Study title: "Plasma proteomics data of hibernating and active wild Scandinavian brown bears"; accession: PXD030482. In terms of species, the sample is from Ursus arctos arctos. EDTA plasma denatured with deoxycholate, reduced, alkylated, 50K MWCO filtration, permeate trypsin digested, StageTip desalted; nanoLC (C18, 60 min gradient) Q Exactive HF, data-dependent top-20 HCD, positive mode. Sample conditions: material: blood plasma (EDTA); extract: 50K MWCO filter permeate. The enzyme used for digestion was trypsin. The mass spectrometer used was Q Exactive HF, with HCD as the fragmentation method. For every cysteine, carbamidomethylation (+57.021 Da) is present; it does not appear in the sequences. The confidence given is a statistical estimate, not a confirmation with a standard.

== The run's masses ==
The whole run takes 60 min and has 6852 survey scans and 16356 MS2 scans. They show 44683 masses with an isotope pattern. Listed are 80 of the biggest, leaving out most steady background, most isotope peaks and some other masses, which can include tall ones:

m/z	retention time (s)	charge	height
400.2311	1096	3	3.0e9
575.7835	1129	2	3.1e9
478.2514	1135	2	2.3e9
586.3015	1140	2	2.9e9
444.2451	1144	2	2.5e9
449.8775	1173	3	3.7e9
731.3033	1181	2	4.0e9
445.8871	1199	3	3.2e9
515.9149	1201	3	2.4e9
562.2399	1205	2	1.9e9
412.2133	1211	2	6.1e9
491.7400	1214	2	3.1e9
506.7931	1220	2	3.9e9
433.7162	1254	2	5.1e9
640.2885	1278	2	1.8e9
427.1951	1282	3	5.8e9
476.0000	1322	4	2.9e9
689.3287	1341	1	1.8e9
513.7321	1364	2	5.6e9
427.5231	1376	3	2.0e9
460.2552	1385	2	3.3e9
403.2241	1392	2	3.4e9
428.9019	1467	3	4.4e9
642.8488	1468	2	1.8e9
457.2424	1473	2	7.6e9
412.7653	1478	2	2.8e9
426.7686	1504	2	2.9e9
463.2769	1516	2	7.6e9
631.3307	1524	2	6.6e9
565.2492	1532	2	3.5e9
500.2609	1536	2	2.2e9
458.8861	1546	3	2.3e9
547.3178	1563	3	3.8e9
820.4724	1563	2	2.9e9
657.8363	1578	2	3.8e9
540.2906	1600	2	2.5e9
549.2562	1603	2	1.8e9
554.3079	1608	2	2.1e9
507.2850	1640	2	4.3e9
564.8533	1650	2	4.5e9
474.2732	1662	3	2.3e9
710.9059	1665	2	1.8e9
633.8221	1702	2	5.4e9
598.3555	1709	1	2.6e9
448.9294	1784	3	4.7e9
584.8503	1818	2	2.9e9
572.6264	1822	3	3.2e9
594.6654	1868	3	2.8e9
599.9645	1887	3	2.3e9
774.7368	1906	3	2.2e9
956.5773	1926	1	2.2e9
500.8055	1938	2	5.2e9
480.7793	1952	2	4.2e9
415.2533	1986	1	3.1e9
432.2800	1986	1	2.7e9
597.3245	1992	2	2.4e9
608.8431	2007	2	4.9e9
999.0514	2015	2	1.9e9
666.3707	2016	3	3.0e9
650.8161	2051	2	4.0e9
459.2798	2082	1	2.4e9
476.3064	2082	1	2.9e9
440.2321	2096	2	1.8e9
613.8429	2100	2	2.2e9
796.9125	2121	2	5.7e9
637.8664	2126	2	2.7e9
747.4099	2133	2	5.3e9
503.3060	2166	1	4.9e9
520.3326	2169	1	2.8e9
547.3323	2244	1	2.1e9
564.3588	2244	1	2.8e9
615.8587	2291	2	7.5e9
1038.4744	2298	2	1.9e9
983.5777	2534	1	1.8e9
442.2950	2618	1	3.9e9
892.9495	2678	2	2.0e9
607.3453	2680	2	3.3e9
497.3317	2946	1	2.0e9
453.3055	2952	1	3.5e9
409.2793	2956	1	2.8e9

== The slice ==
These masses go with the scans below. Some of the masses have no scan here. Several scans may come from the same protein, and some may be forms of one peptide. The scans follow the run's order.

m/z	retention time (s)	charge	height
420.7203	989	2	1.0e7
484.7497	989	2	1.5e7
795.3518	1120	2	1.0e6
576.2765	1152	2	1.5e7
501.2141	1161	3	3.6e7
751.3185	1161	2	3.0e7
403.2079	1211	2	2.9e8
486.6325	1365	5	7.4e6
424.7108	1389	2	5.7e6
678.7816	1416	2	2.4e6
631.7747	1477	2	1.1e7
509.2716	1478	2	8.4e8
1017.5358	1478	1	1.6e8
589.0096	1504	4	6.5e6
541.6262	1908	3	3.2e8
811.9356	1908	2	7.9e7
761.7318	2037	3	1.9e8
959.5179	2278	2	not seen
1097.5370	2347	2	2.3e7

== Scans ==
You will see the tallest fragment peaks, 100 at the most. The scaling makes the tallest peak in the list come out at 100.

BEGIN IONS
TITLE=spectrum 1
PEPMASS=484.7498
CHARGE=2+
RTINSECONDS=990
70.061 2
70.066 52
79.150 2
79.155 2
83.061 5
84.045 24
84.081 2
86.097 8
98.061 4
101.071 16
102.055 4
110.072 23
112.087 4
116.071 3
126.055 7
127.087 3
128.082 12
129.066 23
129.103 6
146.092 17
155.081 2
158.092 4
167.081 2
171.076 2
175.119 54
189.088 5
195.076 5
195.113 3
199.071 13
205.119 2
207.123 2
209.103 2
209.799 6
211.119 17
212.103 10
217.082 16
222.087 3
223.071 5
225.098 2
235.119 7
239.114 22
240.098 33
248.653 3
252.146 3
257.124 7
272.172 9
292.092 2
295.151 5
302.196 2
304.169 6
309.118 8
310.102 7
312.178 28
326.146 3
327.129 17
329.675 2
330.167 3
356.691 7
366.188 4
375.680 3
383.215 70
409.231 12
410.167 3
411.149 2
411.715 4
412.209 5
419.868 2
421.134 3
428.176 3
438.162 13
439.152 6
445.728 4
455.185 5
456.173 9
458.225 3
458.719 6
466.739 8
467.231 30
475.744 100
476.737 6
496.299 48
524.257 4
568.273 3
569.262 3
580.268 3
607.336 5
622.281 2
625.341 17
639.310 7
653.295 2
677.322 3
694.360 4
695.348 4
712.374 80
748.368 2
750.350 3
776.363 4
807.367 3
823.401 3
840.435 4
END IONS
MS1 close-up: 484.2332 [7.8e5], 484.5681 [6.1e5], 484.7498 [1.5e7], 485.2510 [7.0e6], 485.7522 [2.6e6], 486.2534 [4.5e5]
Assignments:
84.05: imm E-18
86.10: imm L/I
101.07: a1
102.06: imm E
110.07: imm H
112.09: imm R-17
158.09: y1-17
175.12: y1
189.09: internal-SE-28
199.07: internal-SE-18
209.10: internal-AH
217.08: internal-SE
239.11: b2-18
240.10: b2-17
248.65: y4^2
257.12: b2
295.15: y2-17
304.17: y5-18^2
312.18: y2
326.15: b3-18
327.13: b3-17
330.17: internal-SEI
356.69: y6^2
366.19: y3-17
383.22: y3
411.72: y7-18^2
412.21: y7-17^2
455.19: b4-18
456.17: b4-17
458.23: internal-QSEI
475.74: precursor-18^2
496.30: y4
568.27: b5-18
569.26: b5-17
607.34: y5-18
625.34: y5
639.31: b6-18
694.36: y6-18
695.35: y6-17
712.37: y6
776.36: b7-18
823.40: y7-17
840.44: y7
Leading candidate: QQSEIAHR 0.99
Protein: Albumin (ALB, A0A384C9B0, Ursus maritimus)

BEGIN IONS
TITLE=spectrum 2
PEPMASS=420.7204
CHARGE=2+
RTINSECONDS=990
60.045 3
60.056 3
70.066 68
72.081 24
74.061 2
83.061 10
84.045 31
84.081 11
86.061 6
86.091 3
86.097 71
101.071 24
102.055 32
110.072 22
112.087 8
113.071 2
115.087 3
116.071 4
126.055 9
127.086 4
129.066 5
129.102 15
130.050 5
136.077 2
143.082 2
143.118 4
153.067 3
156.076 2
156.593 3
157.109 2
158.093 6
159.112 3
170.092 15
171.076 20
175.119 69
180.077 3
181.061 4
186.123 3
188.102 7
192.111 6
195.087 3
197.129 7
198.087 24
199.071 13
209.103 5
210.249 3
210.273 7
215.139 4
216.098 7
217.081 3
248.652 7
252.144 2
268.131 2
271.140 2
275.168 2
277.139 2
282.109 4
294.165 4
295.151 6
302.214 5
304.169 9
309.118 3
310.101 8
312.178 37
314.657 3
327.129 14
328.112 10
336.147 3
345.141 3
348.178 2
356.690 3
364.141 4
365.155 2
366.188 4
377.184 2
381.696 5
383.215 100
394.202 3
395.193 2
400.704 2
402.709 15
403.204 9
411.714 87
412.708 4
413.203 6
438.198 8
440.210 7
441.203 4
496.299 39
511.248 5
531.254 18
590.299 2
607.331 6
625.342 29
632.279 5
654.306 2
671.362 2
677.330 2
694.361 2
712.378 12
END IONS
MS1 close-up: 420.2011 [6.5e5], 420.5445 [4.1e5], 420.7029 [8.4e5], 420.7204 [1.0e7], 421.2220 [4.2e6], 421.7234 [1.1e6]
Against scan 1, this peptide measures about 128.06 Da lighter. The two peak together, so the shorter may have broken off the longer in the ion source. The peaks in common include that scan's y1, y2, y3, y4, y4^2, y5, y6 and y6^2.
Assignments:
60.05: imm S
84.05: imm E-18
86.10: imm L/I
101.07: a1
102.06: imm E
110.07: imm H
112.09: imm R-17
157.11: y1-18
158.09: y1-17
175.12: y1
188.10: a2
198.09: b2-18
199.07: b2-17
209.10: internal-AH
216.10: b2
217.08: internal-SE
248.65: y4^2
294.17: y2-18
295.15: y2-17
304.17: y5-18^2
312.18: y2
327.13: b3-18
328.11: b3-17
345.14: b3
348.18: y6-17^2
356.69: y6^2
366.19: y3-17
383.22: y3
411.71: precursor-18^2
440.21: b4-18
496.30: y4
511.25: b5-18
607.33: y5-18
625.34: y5
694.36: y6-18
712.38: y6
Leading candidate: QSEIAHR 0.99
Protein: Albumin (ALB, A0A384C9B0, Ursus maritimus)

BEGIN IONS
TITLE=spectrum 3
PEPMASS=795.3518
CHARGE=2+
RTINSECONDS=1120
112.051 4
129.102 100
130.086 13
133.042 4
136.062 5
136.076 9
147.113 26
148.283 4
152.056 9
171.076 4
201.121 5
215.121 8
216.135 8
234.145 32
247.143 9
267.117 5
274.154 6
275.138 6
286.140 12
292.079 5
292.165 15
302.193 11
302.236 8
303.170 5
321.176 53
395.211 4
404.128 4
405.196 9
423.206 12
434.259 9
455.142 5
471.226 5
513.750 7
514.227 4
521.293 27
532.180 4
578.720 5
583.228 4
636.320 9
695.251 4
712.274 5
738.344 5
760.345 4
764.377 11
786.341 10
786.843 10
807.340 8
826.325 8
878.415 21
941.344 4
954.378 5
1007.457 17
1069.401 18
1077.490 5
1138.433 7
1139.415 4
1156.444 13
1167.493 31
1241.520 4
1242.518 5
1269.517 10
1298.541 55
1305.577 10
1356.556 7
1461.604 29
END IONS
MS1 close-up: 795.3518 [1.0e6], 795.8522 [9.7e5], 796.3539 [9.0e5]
Assignments:
129.10: y1-18
130.09: y1-17
133.04: imm C(cam)
136.08: imm Y
147.11: y1
201.12: internal-SI
216.14: y2-18
234.15: y2
274.15: b2-18
275.14: b2-17
292.08: internal-MC
292.17: b2
303.17: y3-18
321.18: y3
395.21: a3
405.20: b3-18
423.21: b3
434.26: y4
455.14: internal-YMC
521.29: y5
532.18: internal-CENQ
578.72: b9^2
583.23: b4
636.32: y6
695.25: b5-17
712.27: b5
764.38: y7
786.34: precursor-18^2
786.84: precursor-17^2
826.33: b6
878.42: y8
954.38: b7
1007.46: y9
1069.40: b8
1138.43: b9-18
1139.42: b9-17
1156.44: b9
1167.49: y10
1241.52: a10
1242.52: a10 isotope
1269.52: b10
1298.54: y11
1356.56: b11
1461.60: y12
Leading candidate: KYMCENQDSISSK 0.99
Protein: Albumin (ALB, A0A384C9B0, Ursus maritimus)

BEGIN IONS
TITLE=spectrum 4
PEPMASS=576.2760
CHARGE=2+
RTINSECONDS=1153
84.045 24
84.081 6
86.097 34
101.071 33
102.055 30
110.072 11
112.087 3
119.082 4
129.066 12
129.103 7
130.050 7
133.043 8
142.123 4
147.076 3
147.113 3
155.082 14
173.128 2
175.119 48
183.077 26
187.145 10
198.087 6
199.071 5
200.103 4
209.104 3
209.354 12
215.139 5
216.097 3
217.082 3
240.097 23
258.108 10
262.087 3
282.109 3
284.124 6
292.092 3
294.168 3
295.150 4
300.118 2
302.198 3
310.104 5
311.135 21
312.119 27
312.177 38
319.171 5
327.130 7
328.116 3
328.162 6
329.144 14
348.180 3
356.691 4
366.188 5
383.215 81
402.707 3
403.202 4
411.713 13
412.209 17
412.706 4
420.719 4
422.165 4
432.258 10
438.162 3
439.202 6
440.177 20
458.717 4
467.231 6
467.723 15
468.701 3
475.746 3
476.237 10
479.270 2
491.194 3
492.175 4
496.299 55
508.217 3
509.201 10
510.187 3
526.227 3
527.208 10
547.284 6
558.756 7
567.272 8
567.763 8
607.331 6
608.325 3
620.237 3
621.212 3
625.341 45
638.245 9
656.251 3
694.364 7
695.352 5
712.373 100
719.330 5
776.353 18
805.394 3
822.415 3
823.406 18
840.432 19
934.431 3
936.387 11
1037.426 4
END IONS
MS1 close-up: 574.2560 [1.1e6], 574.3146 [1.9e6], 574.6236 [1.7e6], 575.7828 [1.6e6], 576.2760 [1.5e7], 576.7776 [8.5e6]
Assignments:
84.05: imm E-18
86.10: imm L/I
101.07: imm Q
102.06: a1
110.07: imm H
112.09: imm R-17
175.12: y1
183.08: b2-18
199.07: internal-Q[-17.0265]S
200.10: internal-AQ
209.10: internal-AH
217.08: internal-SE
240.10: internal-QQ[-17.0265]
294.17: y2-18
295.15: y2-17
310.10: internal-Q[-17.0265]SE-18
311.14: b3-18
312.12: b3-17
312.18: y2
327.13: internal-QQ[-17.0265]S
328.12: internal-Q[-17.0265]SE
329.14: b3
348.18: y6-17^2
356.69: y6^2
366.19: y3-17
383.22: y3
403.20: y7-18^2
412.21: y7^2
422.17: b4-18
440.18: b4
467.23: y8-18^2
467.72: y8-17^2
476.24: y8^2
479.27: y4-17
496.30: y4
509.20: b5-18
510.19: b5-17
527.21: b5
567.27: precursor-18^2
567.76: precursor-17^2
607.33: y5-18
625.34: y5
638.25: b6-18
656.25: b6
694.36: y6-18
695.35: y6-17
712.37: y6
805.39: y7-18
823.41: y7
934.43: y8-17
Leading candidate: EAQQ[-17.0265]SEIAHR 0.45; else EAQ[-17.0265]QSEIAHR 0.30
Protein: Albumin (ALB, A0A384C9B0, Ursus maritimus), if the peptide is right

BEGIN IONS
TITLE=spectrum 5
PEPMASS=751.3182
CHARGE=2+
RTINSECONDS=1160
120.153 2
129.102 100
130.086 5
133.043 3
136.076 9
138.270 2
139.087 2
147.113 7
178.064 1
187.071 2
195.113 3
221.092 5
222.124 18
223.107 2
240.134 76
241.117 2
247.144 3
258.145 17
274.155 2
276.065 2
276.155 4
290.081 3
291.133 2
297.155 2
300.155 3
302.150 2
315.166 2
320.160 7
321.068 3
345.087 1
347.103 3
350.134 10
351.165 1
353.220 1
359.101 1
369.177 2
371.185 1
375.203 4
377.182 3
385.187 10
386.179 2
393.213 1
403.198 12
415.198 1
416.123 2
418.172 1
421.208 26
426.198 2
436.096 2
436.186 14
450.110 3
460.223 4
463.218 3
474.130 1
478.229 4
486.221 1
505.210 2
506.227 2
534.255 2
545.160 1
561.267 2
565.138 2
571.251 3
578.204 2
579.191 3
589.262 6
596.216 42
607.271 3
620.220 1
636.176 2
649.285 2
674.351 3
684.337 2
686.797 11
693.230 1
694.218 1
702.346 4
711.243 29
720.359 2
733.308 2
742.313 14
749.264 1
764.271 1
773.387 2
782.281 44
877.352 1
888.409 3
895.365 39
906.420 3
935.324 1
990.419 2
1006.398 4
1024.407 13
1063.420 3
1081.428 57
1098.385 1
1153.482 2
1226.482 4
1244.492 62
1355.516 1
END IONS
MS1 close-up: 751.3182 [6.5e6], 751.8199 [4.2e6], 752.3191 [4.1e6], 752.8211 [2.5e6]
Assignments:
129.10: y1-18
130.09: y1-17
133.04: imm C(cam)
136.08: imm Y
147.11: y1
187.07: internal-GE
221.09: internal-YG
240.13: b2-18
241.12: b2-17
258.15: b2
276.07: internal-DC
276.16: y2
290.08: internal-CE
300.16: internal-GEL
321.07: internal-CC
347.10: internal-ADC
350.13: internal-YGE
393.21: a3
403.20: b3-18
418.17: y3-18
421.21: b3
436.10: internal-DCC
436.19: y3
450.11: internal-CCE
460.22: b4-18
463.22: internal-YGEL
478.23: b4
565.14: internal-DCCE
578.20: y4-18
579.19: y4-17
589.26: b5-18
596.22: y4
607.27: b5
686.80: y11^2
693.23: y5-18
694.22: y5-17
702.35: b6-18
711.24: y5
720.36: b6
742.31: precursor-18^2
764.27: y6-18
773.39: b7-18
782.28: y6
877.35: y7-18
888.41: b8-18
895.37: y7
906.42: b8
1006.40: y8-18
1024.41: y8
1063.42: y9-18
1081.43: y9
1226.48: b10
1244.49: y10
1355.52: b11
Leading candidate: EKYGELADCCEK 0.99
Protein: Albumin (ALB, A0A384C9B0, Ursus maritimus)

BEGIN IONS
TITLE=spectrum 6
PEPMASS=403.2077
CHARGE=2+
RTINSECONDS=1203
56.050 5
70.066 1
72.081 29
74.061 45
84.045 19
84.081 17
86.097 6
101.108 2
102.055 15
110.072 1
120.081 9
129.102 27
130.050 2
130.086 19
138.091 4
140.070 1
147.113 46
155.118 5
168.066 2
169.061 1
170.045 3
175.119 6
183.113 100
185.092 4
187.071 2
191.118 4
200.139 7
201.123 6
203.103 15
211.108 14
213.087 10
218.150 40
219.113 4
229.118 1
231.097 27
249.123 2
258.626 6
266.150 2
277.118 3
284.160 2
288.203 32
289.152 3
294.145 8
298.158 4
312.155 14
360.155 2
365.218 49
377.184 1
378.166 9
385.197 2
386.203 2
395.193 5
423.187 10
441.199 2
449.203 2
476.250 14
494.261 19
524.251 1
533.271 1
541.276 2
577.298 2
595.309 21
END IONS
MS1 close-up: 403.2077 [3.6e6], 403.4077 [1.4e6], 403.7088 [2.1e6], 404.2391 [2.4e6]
Assignments:
72.08: imm V
74.06: imm T
84.05: a1
84.08: imm K-17
101.11: imm K
102.06: imm E
120.08: imm F
129.10: y1-18
130.09: y1-17
147.11: y1
183.11: a2
191.12: internal-FA-28
200.14: y2-18
201.12: y2-17
203.10: internal-TE-28
211.11: b2
213.09: internal-TE-18
218.15: y2
219.11: internal-FA
231.10: internal-TE
249.12: internal-EF-28
277.12: internal-EF
284.16: a3
289.15: y5-18^2
294.15: b3-18
298.16: y5^2
312.16: b3
360.16: internal-TEF-18
365.22: y3
378.17: internal-TEF
423.19: b4-18
441.20: b4
449.20: internal-TEFA
476.25: y4-18
494.26: y4
577.30: y5-18
595.31: y5
Leading candidate: E[-18.0106]VTEFAK 0.65; else EVT[-18.0106]EFAK 0.20
Protein: Albumin (ALB, A0A384C9B0, Ursus maritimus)

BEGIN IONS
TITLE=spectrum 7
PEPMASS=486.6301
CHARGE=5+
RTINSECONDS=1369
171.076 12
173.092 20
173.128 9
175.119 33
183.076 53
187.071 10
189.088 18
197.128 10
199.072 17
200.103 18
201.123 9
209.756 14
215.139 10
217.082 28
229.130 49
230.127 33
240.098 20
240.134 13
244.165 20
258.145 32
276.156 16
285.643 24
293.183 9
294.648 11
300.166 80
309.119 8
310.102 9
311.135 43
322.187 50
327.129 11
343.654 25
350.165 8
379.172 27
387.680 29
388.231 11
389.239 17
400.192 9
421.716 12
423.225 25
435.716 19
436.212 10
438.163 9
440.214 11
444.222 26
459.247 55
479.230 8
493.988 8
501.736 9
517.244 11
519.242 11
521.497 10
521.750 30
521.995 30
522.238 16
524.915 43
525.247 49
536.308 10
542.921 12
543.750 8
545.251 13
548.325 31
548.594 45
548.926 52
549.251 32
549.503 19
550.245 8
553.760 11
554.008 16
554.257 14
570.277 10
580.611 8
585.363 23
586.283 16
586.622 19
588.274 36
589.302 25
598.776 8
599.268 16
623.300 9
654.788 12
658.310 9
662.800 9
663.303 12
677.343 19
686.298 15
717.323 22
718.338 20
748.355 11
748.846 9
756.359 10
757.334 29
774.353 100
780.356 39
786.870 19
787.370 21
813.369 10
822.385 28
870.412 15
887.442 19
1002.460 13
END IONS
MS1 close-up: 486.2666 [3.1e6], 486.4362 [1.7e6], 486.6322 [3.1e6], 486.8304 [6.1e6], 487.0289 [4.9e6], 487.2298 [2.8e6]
Assignments:
173.09: a2
175.12: y1
183.08: b2-18
187.07: internal-GE
189.09: internal-SE-28
199.07: internal-SE-18
200.10: internal-AQ
217.08: internal-SE
230.13: y3^2
285.64: y4-18^2
294.65: y4^2
311.14: b3-18
322.19: y2
350.17: y5-18^2
387.68: y6^2
444.22: y7^2
459.25: y3
479.23: y11^3
501.74: y8^2
524.92: y12^3
525.25: y12^3 isotope
548.59: y13^3
548.93: y13^3 isotope
550.25: y9-17^2
570.28: y4-18
586.28: y14^3
586.62: y14^3 isotope
658.31: y16^3
718.34: y11^2
774.35: y6
786.87: y12^2
787.37: y12^2 isotope
822.39: y13^2
870.41: y7-17
887.44: y7
1002.46: y8
Leading candidate: EAQQSEIAHRYNDLGEEHFR 0.99
Protein: Albumin (ALB, A0A384C9B0, Ursus maritimus)

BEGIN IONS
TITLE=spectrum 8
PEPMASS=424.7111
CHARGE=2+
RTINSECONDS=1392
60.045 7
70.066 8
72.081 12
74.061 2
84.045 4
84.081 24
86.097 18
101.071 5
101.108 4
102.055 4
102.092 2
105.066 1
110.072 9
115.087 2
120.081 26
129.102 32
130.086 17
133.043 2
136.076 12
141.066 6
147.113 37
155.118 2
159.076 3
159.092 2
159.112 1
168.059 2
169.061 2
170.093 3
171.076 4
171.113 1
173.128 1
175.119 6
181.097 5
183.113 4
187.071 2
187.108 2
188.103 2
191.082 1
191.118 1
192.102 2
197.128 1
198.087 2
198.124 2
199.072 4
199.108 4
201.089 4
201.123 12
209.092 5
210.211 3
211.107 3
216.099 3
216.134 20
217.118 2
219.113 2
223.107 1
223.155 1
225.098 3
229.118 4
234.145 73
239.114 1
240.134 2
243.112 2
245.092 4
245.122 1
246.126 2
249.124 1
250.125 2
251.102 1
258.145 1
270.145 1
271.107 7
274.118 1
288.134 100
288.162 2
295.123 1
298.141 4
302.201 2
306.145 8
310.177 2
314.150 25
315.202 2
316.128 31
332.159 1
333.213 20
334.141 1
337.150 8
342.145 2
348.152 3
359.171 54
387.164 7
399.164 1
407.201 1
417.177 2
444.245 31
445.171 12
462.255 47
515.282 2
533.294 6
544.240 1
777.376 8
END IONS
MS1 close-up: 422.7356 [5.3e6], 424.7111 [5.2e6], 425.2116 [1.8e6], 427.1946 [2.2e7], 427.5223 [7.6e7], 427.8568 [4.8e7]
Assignments:
60.05: imm S
72.08: imm V
84.05: imm E-18
84.08: imm K-17
101.11: imm K
102.06: imm E
120.08: imm F
129.10: y1-18
130.09: y1-17
141.07: a2
147.11: y1
159.11: internal-VS-28
169.06: b2
187.11: internal-VS
191.12: internal-FA-28
201.09: internal-AE
201.12: internal-EV-28
211.11: internal-EV-18
216.13: y2-18
217.12: y2-17
219.11: internal-FA
229.12: internal-EV
234.15: y2
245.09: internal-D[-18.0106]F
258.15: y5-18^2
288.13: a3
315.20: y3-18
316.13: b3
333.21: y3
348.15: internal-FAE
359.17: a4
387.16: b4
444.25: y4-18
445.17: internal-D[-18.0106]FAE
462.26: y4
515.28: y5-18
533.29: y5
777.38: y7
Leading candidate: AD[-18.0106]FAEVSK 0.85
Protein: Albumin (ALB, A0A384C9B0, Ursus maritimus)

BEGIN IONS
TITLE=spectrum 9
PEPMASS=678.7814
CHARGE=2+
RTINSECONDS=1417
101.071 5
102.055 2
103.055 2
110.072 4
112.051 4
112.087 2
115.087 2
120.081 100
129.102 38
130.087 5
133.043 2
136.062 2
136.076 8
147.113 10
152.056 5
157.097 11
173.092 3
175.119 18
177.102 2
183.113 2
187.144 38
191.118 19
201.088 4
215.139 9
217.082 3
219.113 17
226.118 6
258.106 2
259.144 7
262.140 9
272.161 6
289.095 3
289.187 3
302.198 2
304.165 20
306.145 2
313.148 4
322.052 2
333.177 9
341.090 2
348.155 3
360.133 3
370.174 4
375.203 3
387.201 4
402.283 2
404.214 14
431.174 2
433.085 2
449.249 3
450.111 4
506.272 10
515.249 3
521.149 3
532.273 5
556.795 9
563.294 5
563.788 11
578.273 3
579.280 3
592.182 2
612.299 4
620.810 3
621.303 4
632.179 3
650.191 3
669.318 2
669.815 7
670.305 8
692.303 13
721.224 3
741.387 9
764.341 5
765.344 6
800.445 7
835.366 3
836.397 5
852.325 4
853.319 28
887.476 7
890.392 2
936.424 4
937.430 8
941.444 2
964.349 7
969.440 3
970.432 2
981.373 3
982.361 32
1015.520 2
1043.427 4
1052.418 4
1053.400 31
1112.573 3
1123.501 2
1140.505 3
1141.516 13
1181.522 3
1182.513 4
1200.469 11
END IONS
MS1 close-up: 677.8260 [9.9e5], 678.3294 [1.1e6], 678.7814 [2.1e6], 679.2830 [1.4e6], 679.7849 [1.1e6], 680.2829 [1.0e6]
Assignments:
102.06: imm E
120.08: imm F
129.10: a2
130.09: y1-17
133.04: imm C(cam)
147.11: y1
157.10: b2
173.09: internal-AE-28
191.12: internal-FA-28
201.09: internal-AE
219.11: internal-FA
262.14: y2
304.17: b3
333.18: y3
348.16: internal-FAE
375.20: b4
404.21: y4
450.11: internal-ECC
515.25: y5-18
521.15: internal-AECC
853.32: y7
964.35: y8-18
982.36: y8
1053.40: y9
1200.47: y10
Leading candidate: GVFAECCQ[+0.9840]AADK 0.65
Protein: Albumin (ALB, A0A384C9B0, Ursus maritimus), if the peptide is right

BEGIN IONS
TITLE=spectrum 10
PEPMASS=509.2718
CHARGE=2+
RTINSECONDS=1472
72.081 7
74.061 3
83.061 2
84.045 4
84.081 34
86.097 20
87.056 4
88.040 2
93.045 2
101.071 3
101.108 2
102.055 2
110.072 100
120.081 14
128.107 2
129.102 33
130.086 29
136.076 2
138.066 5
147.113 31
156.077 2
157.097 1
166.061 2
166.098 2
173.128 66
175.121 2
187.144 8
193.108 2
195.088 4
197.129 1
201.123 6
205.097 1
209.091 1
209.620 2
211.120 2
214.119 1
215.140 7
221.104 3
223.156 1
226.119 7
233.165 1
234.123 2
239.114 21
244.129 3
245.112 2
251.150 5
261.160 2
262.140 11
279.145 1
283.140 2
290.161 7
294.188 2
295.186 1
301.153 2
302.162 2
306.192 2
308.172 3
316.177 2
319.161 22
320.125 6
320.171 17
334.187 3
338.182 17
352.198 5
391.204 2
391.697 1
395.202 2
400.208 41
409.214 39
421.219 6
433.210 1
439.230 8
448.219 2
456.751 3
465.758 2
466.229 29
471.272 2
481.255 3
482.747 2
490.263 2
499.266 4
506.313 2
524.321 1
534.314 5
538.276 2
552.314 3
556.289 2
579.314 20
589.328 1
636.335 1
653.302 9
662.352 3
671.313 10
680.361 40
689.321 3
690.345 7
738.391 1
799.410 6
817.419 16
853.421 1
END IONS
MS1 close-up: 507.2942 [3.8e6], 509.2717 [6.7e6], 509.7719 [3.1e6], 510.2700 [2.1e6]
Assignments:
74.06: imm T
84.08: imm K-17
86.10: imm L/I
88.04: imm D
101.11: imm K
110.07: imm H
120.08: imm F
129.10: y1-18
130.09: y1-17
147.11: y1
173.13: a2
187.14: internal-TL-28
197.13: internal-TL-18
201.12: b2
205.10: internal-FG
211.12: internal-HT-28
215.14: internal-TL
221.10: internal-HT-18
223.16: internal-LH-28
233.17: internal-LF-28
239.11: internal-HT
244.13: y2-18
245.11: y2-17
251.15: internal-LH
261.16: internal-LF
262.14: y2
290.16: y5^2
301.15: y3-18
319.16: y3
320.13: internal-FGD
320.17: b3-18
334.19: internal-LHT-18
338.18: b3
352.20: internal-LHT
400.21: y7-18^2
409.21: y7^2
421.22: b4-18
433.21: internal-LFGD
439.23: b4
448.22: y4-18
456.75: y8-18^2
465.76: y8^2
466.23: y4
499.27: internal-HTLF
524.32: a5
552.31: b5
579.31: y5
662.35: y6-18
680.36: y6
738.39: b7-18
799.41: y7-18
817.42: y7
853.42: b8-18
Leading candidate: SLHTLFGDK 0.99
Protein: Albumin (ALB, A0A384C9B0, Ursus maritimus)

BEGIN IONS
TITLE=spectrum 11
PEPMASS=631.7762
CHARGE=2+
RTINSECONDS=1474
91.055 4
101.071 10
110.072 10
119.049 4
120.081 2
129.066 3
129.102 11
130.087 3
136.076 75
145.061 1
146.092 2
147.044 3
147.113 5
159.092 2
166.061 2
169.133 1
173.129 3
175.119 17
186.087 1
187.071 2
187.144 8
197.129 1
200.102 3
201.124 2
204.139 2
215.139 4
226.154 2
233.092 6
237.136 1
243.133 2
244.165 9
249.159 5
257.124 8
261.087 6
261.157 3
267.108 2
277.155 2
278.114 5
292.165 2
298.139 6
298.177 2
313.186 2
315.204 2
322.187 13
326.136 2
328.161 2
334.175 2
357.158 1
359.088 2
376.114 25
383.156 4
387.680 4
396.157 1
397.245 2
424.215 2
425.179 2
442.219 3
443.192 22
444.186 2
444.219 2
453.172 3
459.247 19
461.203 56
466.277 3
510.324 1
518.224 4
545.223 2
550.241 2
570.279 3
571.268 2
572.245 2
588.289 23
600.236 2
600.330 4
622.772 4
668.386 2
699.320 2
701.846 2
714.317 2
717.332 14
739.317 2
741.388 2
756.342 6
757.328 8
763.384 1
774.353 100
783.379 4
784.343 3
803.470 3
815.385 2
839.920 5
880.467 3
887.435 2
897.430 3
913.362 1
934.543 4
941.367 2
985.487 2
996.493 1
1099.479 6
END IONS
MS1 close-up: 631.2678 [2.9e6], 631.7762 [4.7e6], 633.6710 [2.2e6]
Against scan 7, this peptide measures about 1166.58 Da lighter. Recurring here: that scan's y1, y2, y3, y6, y6^2, y7 and y7^2.
Assignments:
110.07: imm H
120.08: imm F
136.08: imm Y
175.12: y1
187.07: internal-GE
233.09: a2
261.09: b2
267.11: internal-EH
322.19: y2
326.14: internal-N[-17.0265]DL
359.09: b3-17
376.11: b3
383.16: internal-N[-17.0265]DLG
387.68: y6^2
442.22: y3-17
444.22: y7^2
453.17: internal-GEEH
459.25: y3
550.24: y9^2
570.28: y4-18
571.27: y4-17
588.29: y4
622.77: precursor-18^2
699.32: y5-18
717.33: y5
756.34: y6-18
757.33: y6-17
774.35: y6
887.44: y7
913.36: a8
941.37: b8
1099.48: y9
Leading candidate: YN[-17.0265]DLGEEHFR 0.50
Protein: Albumin (ALB, A0A384C9B0, Ursus maritimus), if the peptide is right

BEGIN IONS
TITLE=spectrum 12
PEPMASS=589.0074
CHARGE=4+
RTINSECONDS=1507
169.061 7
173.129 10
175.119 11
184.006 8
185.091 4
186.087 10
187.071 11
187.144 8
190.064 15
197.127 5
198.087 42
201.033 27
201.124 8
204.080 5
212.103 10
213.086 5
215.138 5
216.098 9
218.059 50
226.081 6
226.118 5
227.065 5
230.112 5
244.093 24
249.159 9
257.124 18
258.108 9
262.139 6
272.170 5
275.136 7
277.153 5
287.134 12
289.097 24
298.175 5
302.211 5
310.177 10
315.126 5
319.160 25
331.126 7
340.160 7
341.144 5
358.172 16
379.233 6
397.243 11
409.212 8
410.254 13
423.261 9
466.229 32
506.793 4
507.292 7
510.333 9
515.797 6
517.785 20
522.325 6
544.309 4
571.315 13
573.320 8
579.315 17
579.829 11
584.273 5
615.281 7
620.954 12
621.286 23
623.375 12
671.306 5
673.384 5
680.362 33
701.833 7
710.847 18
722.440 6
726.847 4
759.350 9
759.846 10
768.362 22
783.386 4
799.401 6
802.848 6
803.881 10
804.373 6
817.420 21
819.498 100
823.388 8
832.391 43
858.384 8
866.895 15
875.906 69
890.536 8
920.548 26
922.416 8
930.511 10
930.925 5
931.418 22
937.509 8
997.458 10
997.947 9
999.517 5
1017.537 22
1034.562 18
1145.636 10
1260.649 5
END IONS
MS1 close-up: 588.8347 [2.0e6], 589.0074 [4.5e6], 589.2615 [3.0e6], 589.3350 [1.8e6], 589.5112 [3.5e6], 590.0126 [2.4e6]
Relative to scan 10, this peptide measures about 1335.47 Da heavier. Shared peaks include that scan's y2, y3, y4, y5, y6, y7 and y7^2.
Assignments:
173.13: internal-SL-28
187.07: internal-AD
187.14: internal-TL-28
190.06: a2
197.13: internal-TL-18
198.09: internal-QS-18
201.12: internal-SL
215.14: internal-TL
216.10: internal-QS
218.06: b2
244.09: internal-DQ
258.11: internal-AAD
262.14: y2
289.10: b3
319.16: y3
331.13: internal-DQS
409.21: y7^2
466.23: y4
573.32: y10^2
579.32: y5
584.27: y16^3
680.36: y6
710.85: y12^2
759.35: y13-18^2
759.85: y13-17^2
768.36: y13^2
803.88: y14^2
817.42: y7
823.39: y15-18^2
832.39: y15^2
866.90: y16-18^2
875.91: y16^2
930.51: y8
930.93: y17-18^2
931.42: y17-17^2
997.46: y18^2
999.52: y9-18
1017.54: y9
1145.64: y10
1260.65: y11
Leading candidate: GCAADQSGADCDKSLHTLFGDK 0.99
Protein: Albumin (ALB, A0A384C9B0, Ursus maritimus)

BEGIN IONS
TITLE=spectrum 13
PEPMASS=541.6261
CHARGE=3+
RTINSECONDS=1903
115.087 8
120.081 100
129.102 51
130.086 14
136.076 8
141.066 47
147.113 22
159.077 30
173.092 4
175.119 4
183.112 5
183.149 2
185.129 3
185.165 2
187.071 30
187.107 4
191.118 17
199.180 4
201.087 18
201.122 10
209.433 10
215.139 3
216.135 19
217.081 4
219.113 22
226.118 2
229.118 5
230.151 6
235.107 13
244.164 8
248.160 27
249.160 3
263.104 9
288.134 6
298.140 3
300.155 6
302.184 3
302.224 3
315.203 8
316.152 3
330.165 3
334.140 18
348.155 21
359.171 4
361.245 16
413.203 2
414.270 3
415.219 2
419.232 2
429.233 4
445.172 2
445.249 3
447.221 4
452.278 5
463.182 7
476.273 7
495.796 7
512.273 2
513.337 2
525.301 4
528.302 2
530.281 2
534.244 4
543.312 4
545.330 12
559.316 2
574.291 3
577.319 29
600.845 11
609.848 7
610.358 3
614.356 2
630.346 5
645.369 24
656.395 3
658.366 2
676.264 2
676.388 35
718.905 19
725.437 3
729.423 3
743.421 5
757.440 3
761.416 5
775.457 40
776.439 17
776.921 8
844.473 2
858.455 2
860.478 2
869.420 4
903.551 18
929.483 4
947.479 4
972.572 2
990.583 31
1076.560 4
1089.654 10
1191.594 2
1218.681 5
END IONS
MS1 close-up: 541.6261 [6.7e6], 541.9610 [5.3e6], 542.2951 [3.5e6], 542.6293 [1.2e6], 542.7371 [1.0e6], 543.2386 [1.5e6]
Assignments:
120.08: imm F
129.10: y1-18
130.09: y1-17
147.11: y1
159.08: a2
173.09: internal-AE-28
183.11: internal-VT-18
187.07: b2
187.11: internal-VS
191.12: internal-FA-28
201.09: internal-AE
201.12: internal-VT
215.14: internal-LT
216.14: internal-SK
217.08: internal-TD
219.11: internal-FA
229.12: internal-EV
230.15: y2-18
235.11: internal-DF-28
248.16: y2
263.10: internal-DF
298.14: internal-EVS-18
300.16: internal-AEV
315.20: internal-VSK
316.15: internal-EVS
330.17: internal-TDL
334.14: b3
348.16: internal-FAE
361.25: y3
414.27: internal-VSKV
415.22: internal-VVTD
429.23: internal-VTDL
447.22: internal-FAEV
452.28: y8^2
463.18: internal-DFAE
476.27: y4
495.80: y9^2
545.33: y10^2
577.32: y5
600.85: y11-18^2
609.85: y11^2
645.37: y12^2
676.39: y6
718.91: y13^2
757.44: y7-18
775.46: y7
903.55: y8
947.48: b9
972.57: y9-18
990.58: y9
1089.65: y10
Leading candidate: ADFAEVSKVVTDLTK 0.99
Protein: Albumin (ALB, A0A384C9B0, Ursus maritimus)

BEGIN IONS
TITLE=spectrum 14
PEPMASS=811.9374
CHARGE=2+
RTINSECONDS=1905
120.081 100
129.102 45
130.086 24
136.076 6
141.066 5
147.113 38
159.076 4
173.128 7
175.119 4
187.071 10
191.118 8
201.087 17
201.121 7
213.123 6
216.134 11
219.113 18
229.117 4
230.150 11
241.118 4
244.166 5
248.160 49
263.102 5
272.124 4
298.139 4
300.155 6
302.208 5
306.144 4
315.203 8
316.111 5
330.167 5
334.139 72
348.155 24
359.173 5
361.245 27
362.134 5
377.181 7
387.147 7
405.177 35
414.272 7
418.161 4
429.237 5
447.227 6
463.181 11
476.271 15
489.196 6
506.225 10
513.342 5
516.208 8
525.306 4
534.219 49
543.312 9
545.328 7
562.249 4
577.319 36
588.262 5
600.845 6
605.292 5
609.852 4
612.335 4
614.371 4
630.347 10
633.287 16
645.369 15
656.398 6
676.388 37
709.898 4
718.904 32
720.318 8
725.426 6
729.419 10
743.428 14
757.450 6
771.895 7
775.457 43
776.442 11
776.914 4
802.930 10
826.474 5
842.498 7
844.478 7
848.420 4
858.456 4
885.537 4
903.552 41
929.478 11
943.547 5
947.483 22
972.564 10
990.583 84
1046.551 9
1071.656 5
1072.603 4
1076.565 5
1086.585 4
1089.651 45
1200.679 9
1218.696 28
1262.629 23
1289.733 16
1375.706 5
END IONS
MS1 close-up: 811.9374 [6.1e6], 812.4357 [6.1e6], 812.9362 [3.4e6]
The same neutral mass as scan 13, at another charge and at about the same time. Shared peaks include scan 13's y7, y8, y9, y10, y10^2, y11^2, y12^2 and y13^2.
Assignments:
120.08: imm F
129.10: y1-18
130.09: y1-17
147.11: y1
159.08: a2
173.13: internal-VT-28
187.07: b2
191.12: internal-FA-28
201.09: internal-AE
201.12: internal-VT
216.13: internal-SK
219.11: internal-FA
229.12: internal-EV
230.15: y2-18
248.16: y2
263.10: internal-DF
300.16: internal-AEV
306.14: a3
315.20: internal-VSK
330.17: internal-TDL
334.14: b3
348.16: internal-FAE
361.25: y3
377.18: a4
405.18: b4
414.27: internal-VSKV
429.24: internal-VTDL
463.18: internal-DFAE
476.27: y4
506.23: a5
516.21: b5-18
534.22: b5
545.33: y10^2
577.32: y5
600.85: y11-18^2
605.29: a6
609.85: y11^2
633.29: b6
645.37: y12^2
676.39: y6
709.90: y13-18^2
718.90: y13^2
720.32: b7
757.45: y7-18
775.46: y7
802.93: precursor-18^2
848.42: b8
885.54: y8-18
903.55: y8
929.48: b9-18
947.48: b9
972.56: y9-18
990.58: y9
1046.55: b10
1089.65: y10
1200.68: y11-18
1218.70: y11
1262.63: b12
1289.73: y12
1375.71: b13
Leading candidate: ADFAEVSKVVTDLTK 0.99
Protein: Albumin (ALB, A0A384C9B0, Ursus maritimus)

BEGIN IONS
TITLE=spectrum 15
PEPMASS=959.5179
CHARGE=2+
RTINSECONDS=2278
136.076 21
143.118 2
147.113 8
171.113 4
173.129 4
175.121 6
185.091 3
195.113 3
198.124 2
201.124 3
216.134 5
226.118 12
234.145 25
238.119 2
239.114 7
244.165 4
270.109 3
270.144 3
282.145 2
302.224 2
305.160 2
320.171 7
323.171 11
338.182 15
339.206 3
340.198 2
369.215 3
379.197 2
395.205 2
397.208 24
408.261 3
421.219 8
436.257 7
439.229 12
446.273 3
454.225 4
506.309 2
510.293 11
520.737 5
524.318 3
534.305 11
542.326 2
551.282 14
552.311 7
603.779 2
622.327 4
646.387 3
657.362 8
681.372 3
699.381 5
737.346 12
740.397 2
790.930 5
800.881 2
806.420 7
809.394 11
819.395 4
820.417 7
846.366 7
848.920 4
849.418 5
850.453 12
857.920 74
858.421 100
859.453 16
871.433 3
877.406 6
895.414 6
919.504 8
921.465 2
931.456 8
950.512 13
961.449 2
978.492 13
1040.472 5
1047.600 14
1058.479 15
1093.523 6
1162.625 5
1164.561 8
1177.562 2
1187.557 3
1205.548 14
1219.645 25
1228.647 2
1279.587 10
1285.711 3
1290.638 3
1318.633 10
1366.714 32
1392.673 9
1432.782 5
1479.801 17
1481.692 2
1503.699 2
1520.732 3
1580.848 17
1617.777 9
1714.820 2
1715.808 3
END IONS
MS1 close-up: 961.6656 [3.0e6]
Against scan 10, this peptide measures about 900.49 Da heavier. Recurring here: that scan's b2, b3, b4 and b5. Shifted by that mass: scan 10's y1 to 1047.60 (y9 here), y2 to 1162.63 (y10 here), y3 to 1219.65 (y11 here), y4 to 1366.71 (y12 here), y5 to 1479.80 (y13 here).
Assignments:
173.13: a2
175.12: y1
201.12: b2
320.17: b3-18
338.18: b3
421.22: b4-18
439.23: b4
446.27: y4
524.32: a5
534.31: b5-18
552.31: b5
646.39: y6
681.37: b6-18
699.38: b6
740.40: y13^2
790.93: y14^2
806.42: y7
850.45: y15-18^2
859.45: y15^2
871.43: b8
919.50: y8
950.51: precursor-18^2
1047.60: y9
1162.63: y10
1219.65: y11
1366.71: y12
1479.80: y13
1580.85: y14
Leading candidate: SLHTLFGDKLCTVASLR 0.99
Protein: Albumin (ALB, A0A384C9B0, Ursus maritimus)
Another precursor seems to contribute: TTPPQLDADGTYFLYSK, 2+, precursor 958.97. Ions: y1 147.11, y2 234.15, b4 397.21, y4 510.29, y5 657.36, y8 978.49, y9 1093.52, y10 1164.56, y11 1279.59, y12 1392.67, b14 1520.73, y14 1617.78

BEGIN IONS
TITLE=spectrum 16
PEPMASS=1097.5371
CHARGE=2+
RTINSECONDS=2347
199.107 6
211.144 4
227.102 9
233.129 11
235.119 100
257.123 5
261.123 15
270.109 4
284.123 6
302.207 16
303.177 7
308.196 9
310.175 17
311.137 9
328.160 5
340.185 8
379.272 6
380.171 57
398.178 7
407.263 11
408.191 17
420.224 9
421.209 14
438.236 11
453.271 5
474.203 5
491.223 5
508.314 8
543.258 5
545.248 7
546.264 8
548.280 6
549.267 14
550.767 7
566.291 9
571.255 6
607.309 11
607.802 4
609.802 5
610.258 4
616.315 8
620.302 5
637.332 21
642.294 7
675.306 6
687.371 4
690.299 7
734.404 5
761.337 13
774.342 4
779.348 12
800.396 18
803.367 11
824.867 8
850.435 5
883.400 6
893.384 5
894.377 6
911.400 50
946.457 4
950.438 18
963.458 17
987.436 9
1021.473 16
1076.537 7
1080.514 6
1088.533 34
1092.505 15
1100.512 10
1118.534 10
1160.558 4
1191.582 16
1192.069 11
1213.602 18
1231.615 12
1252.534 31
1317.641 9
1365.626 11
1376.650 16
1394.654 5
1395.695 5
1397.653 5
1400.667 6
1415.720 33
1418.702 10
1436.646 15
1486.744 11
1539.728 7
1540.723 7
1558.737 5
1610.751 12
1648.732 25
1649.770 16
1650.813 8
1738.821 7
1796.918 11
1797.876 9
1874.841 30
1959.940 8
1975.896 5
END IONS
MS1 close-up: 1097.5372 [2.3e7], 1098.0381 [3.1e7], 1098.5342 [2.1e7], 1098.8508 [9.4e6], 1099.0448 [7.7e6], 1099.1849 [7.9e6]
Assignments:
199.11: internal-PE-28
227.10: internal-PE
233.13: internal-PY-28
235.12: b2
257.12: internal-QQ
261.12: internal-PY
310.18: y2
311.14: internal-YF
328.16: internal-AQQ
340.19: internal-PEL
380.17: b3-18
398.18: b3
408.19: internal-PYF
420.22: y3-18
421.21: y3-17
438.24: y3
453.27: internal-PELL
474.20: internal-YFY
491.22: internal-YAQQ
545.25: b4
548.28: y4-18
549.27: y4-17
550.77: b9-18^2
566.29: y4
571.26: internal-PYFY
607.31: b10-18^2
616.32: b10^2
620.30: y5-17
637.33: y5
642.29: internal-PYFYA
690.30: b5-18
761.34: b6-18
779.35: b6
800.40: y6
963.46: y7
987.44: b8-18
1076.54: y8
1088.53: precursor-18^2
1100.51: b9-18
1118.53: b9
1213.60: b10-18
1231.62: b10
1376.65: b11-18
1394.65: b11
1415.72: y11
1486.74: y12
1539.73: b12-18
1540.72: b12-18 isotope
1610.75: b13-18
1738.82: b14-18
1796.92: y14
1959.94: y15
Leading candidate: HPYFYAPELLYYAQQYK 0.99
Protein: Albumin (ALB, A0A384C9B0, Ursus maritimus)

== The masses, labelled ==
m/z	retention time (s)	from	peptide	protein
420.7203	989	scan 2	QSEIAHR	ALB
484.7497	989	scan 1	QQSEIAHR	ALB
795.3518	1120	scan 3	KYMCENQDSISSK	ALB
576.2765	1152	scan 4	EAQQ[-17.0265]SEIAHR (only a guess)	ALB, if the peptide is right
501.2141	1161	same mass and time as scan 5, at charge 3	EKYGELADCCEK	ALB
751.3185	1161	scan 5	EKYGELADCCEK	ALB
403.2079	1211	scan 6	E[-18.0106]VTEFAK (site uncertain)	ALB
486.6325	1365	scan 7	EAQQSEIAHRYNDLGEEHFR	ALB
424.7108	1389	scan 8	AD[-18.0106]FAEVSK	ALB
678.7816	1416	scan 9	GVFAECCQ[+0.9840]AADK (uncertain)	ALB, if the peptide is right
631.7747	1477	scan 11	YN[-17.0265]DLGEEHFR (uncertain)	ALB, if the peptide is right
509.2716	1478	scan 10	SLHTLFGDK	ALB
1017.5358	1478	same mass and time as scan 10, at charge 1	SLHTLFGDK	ALB
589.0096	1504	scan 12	GCAADQSGADCDKSLHTLFGDK	ALB
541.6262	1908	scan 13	ADFAEVSKVVTDLTK	ALB
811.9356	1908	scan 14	ADFAEVSKVVTDLTK	ALB
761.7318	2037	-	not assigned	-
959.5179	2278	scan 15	SLHTLFGDKLCTVASLR	ALB
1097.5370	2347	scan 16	HPYFYAPELLYYAQQYK	ALB

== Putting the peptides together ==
- Scans 1, 2, 3, 5, 6, 7, 8, 10, 12, 13, 14, 15 and 16: 12 peptides of Albumin (ALB, A0A384C9B0, Ursus maritimus). These scans cover residues 25-44, 69-117, 170-186, 250-264 and 286-298 of its 608 residues. Scans 4, 9 and 11 may belong here too.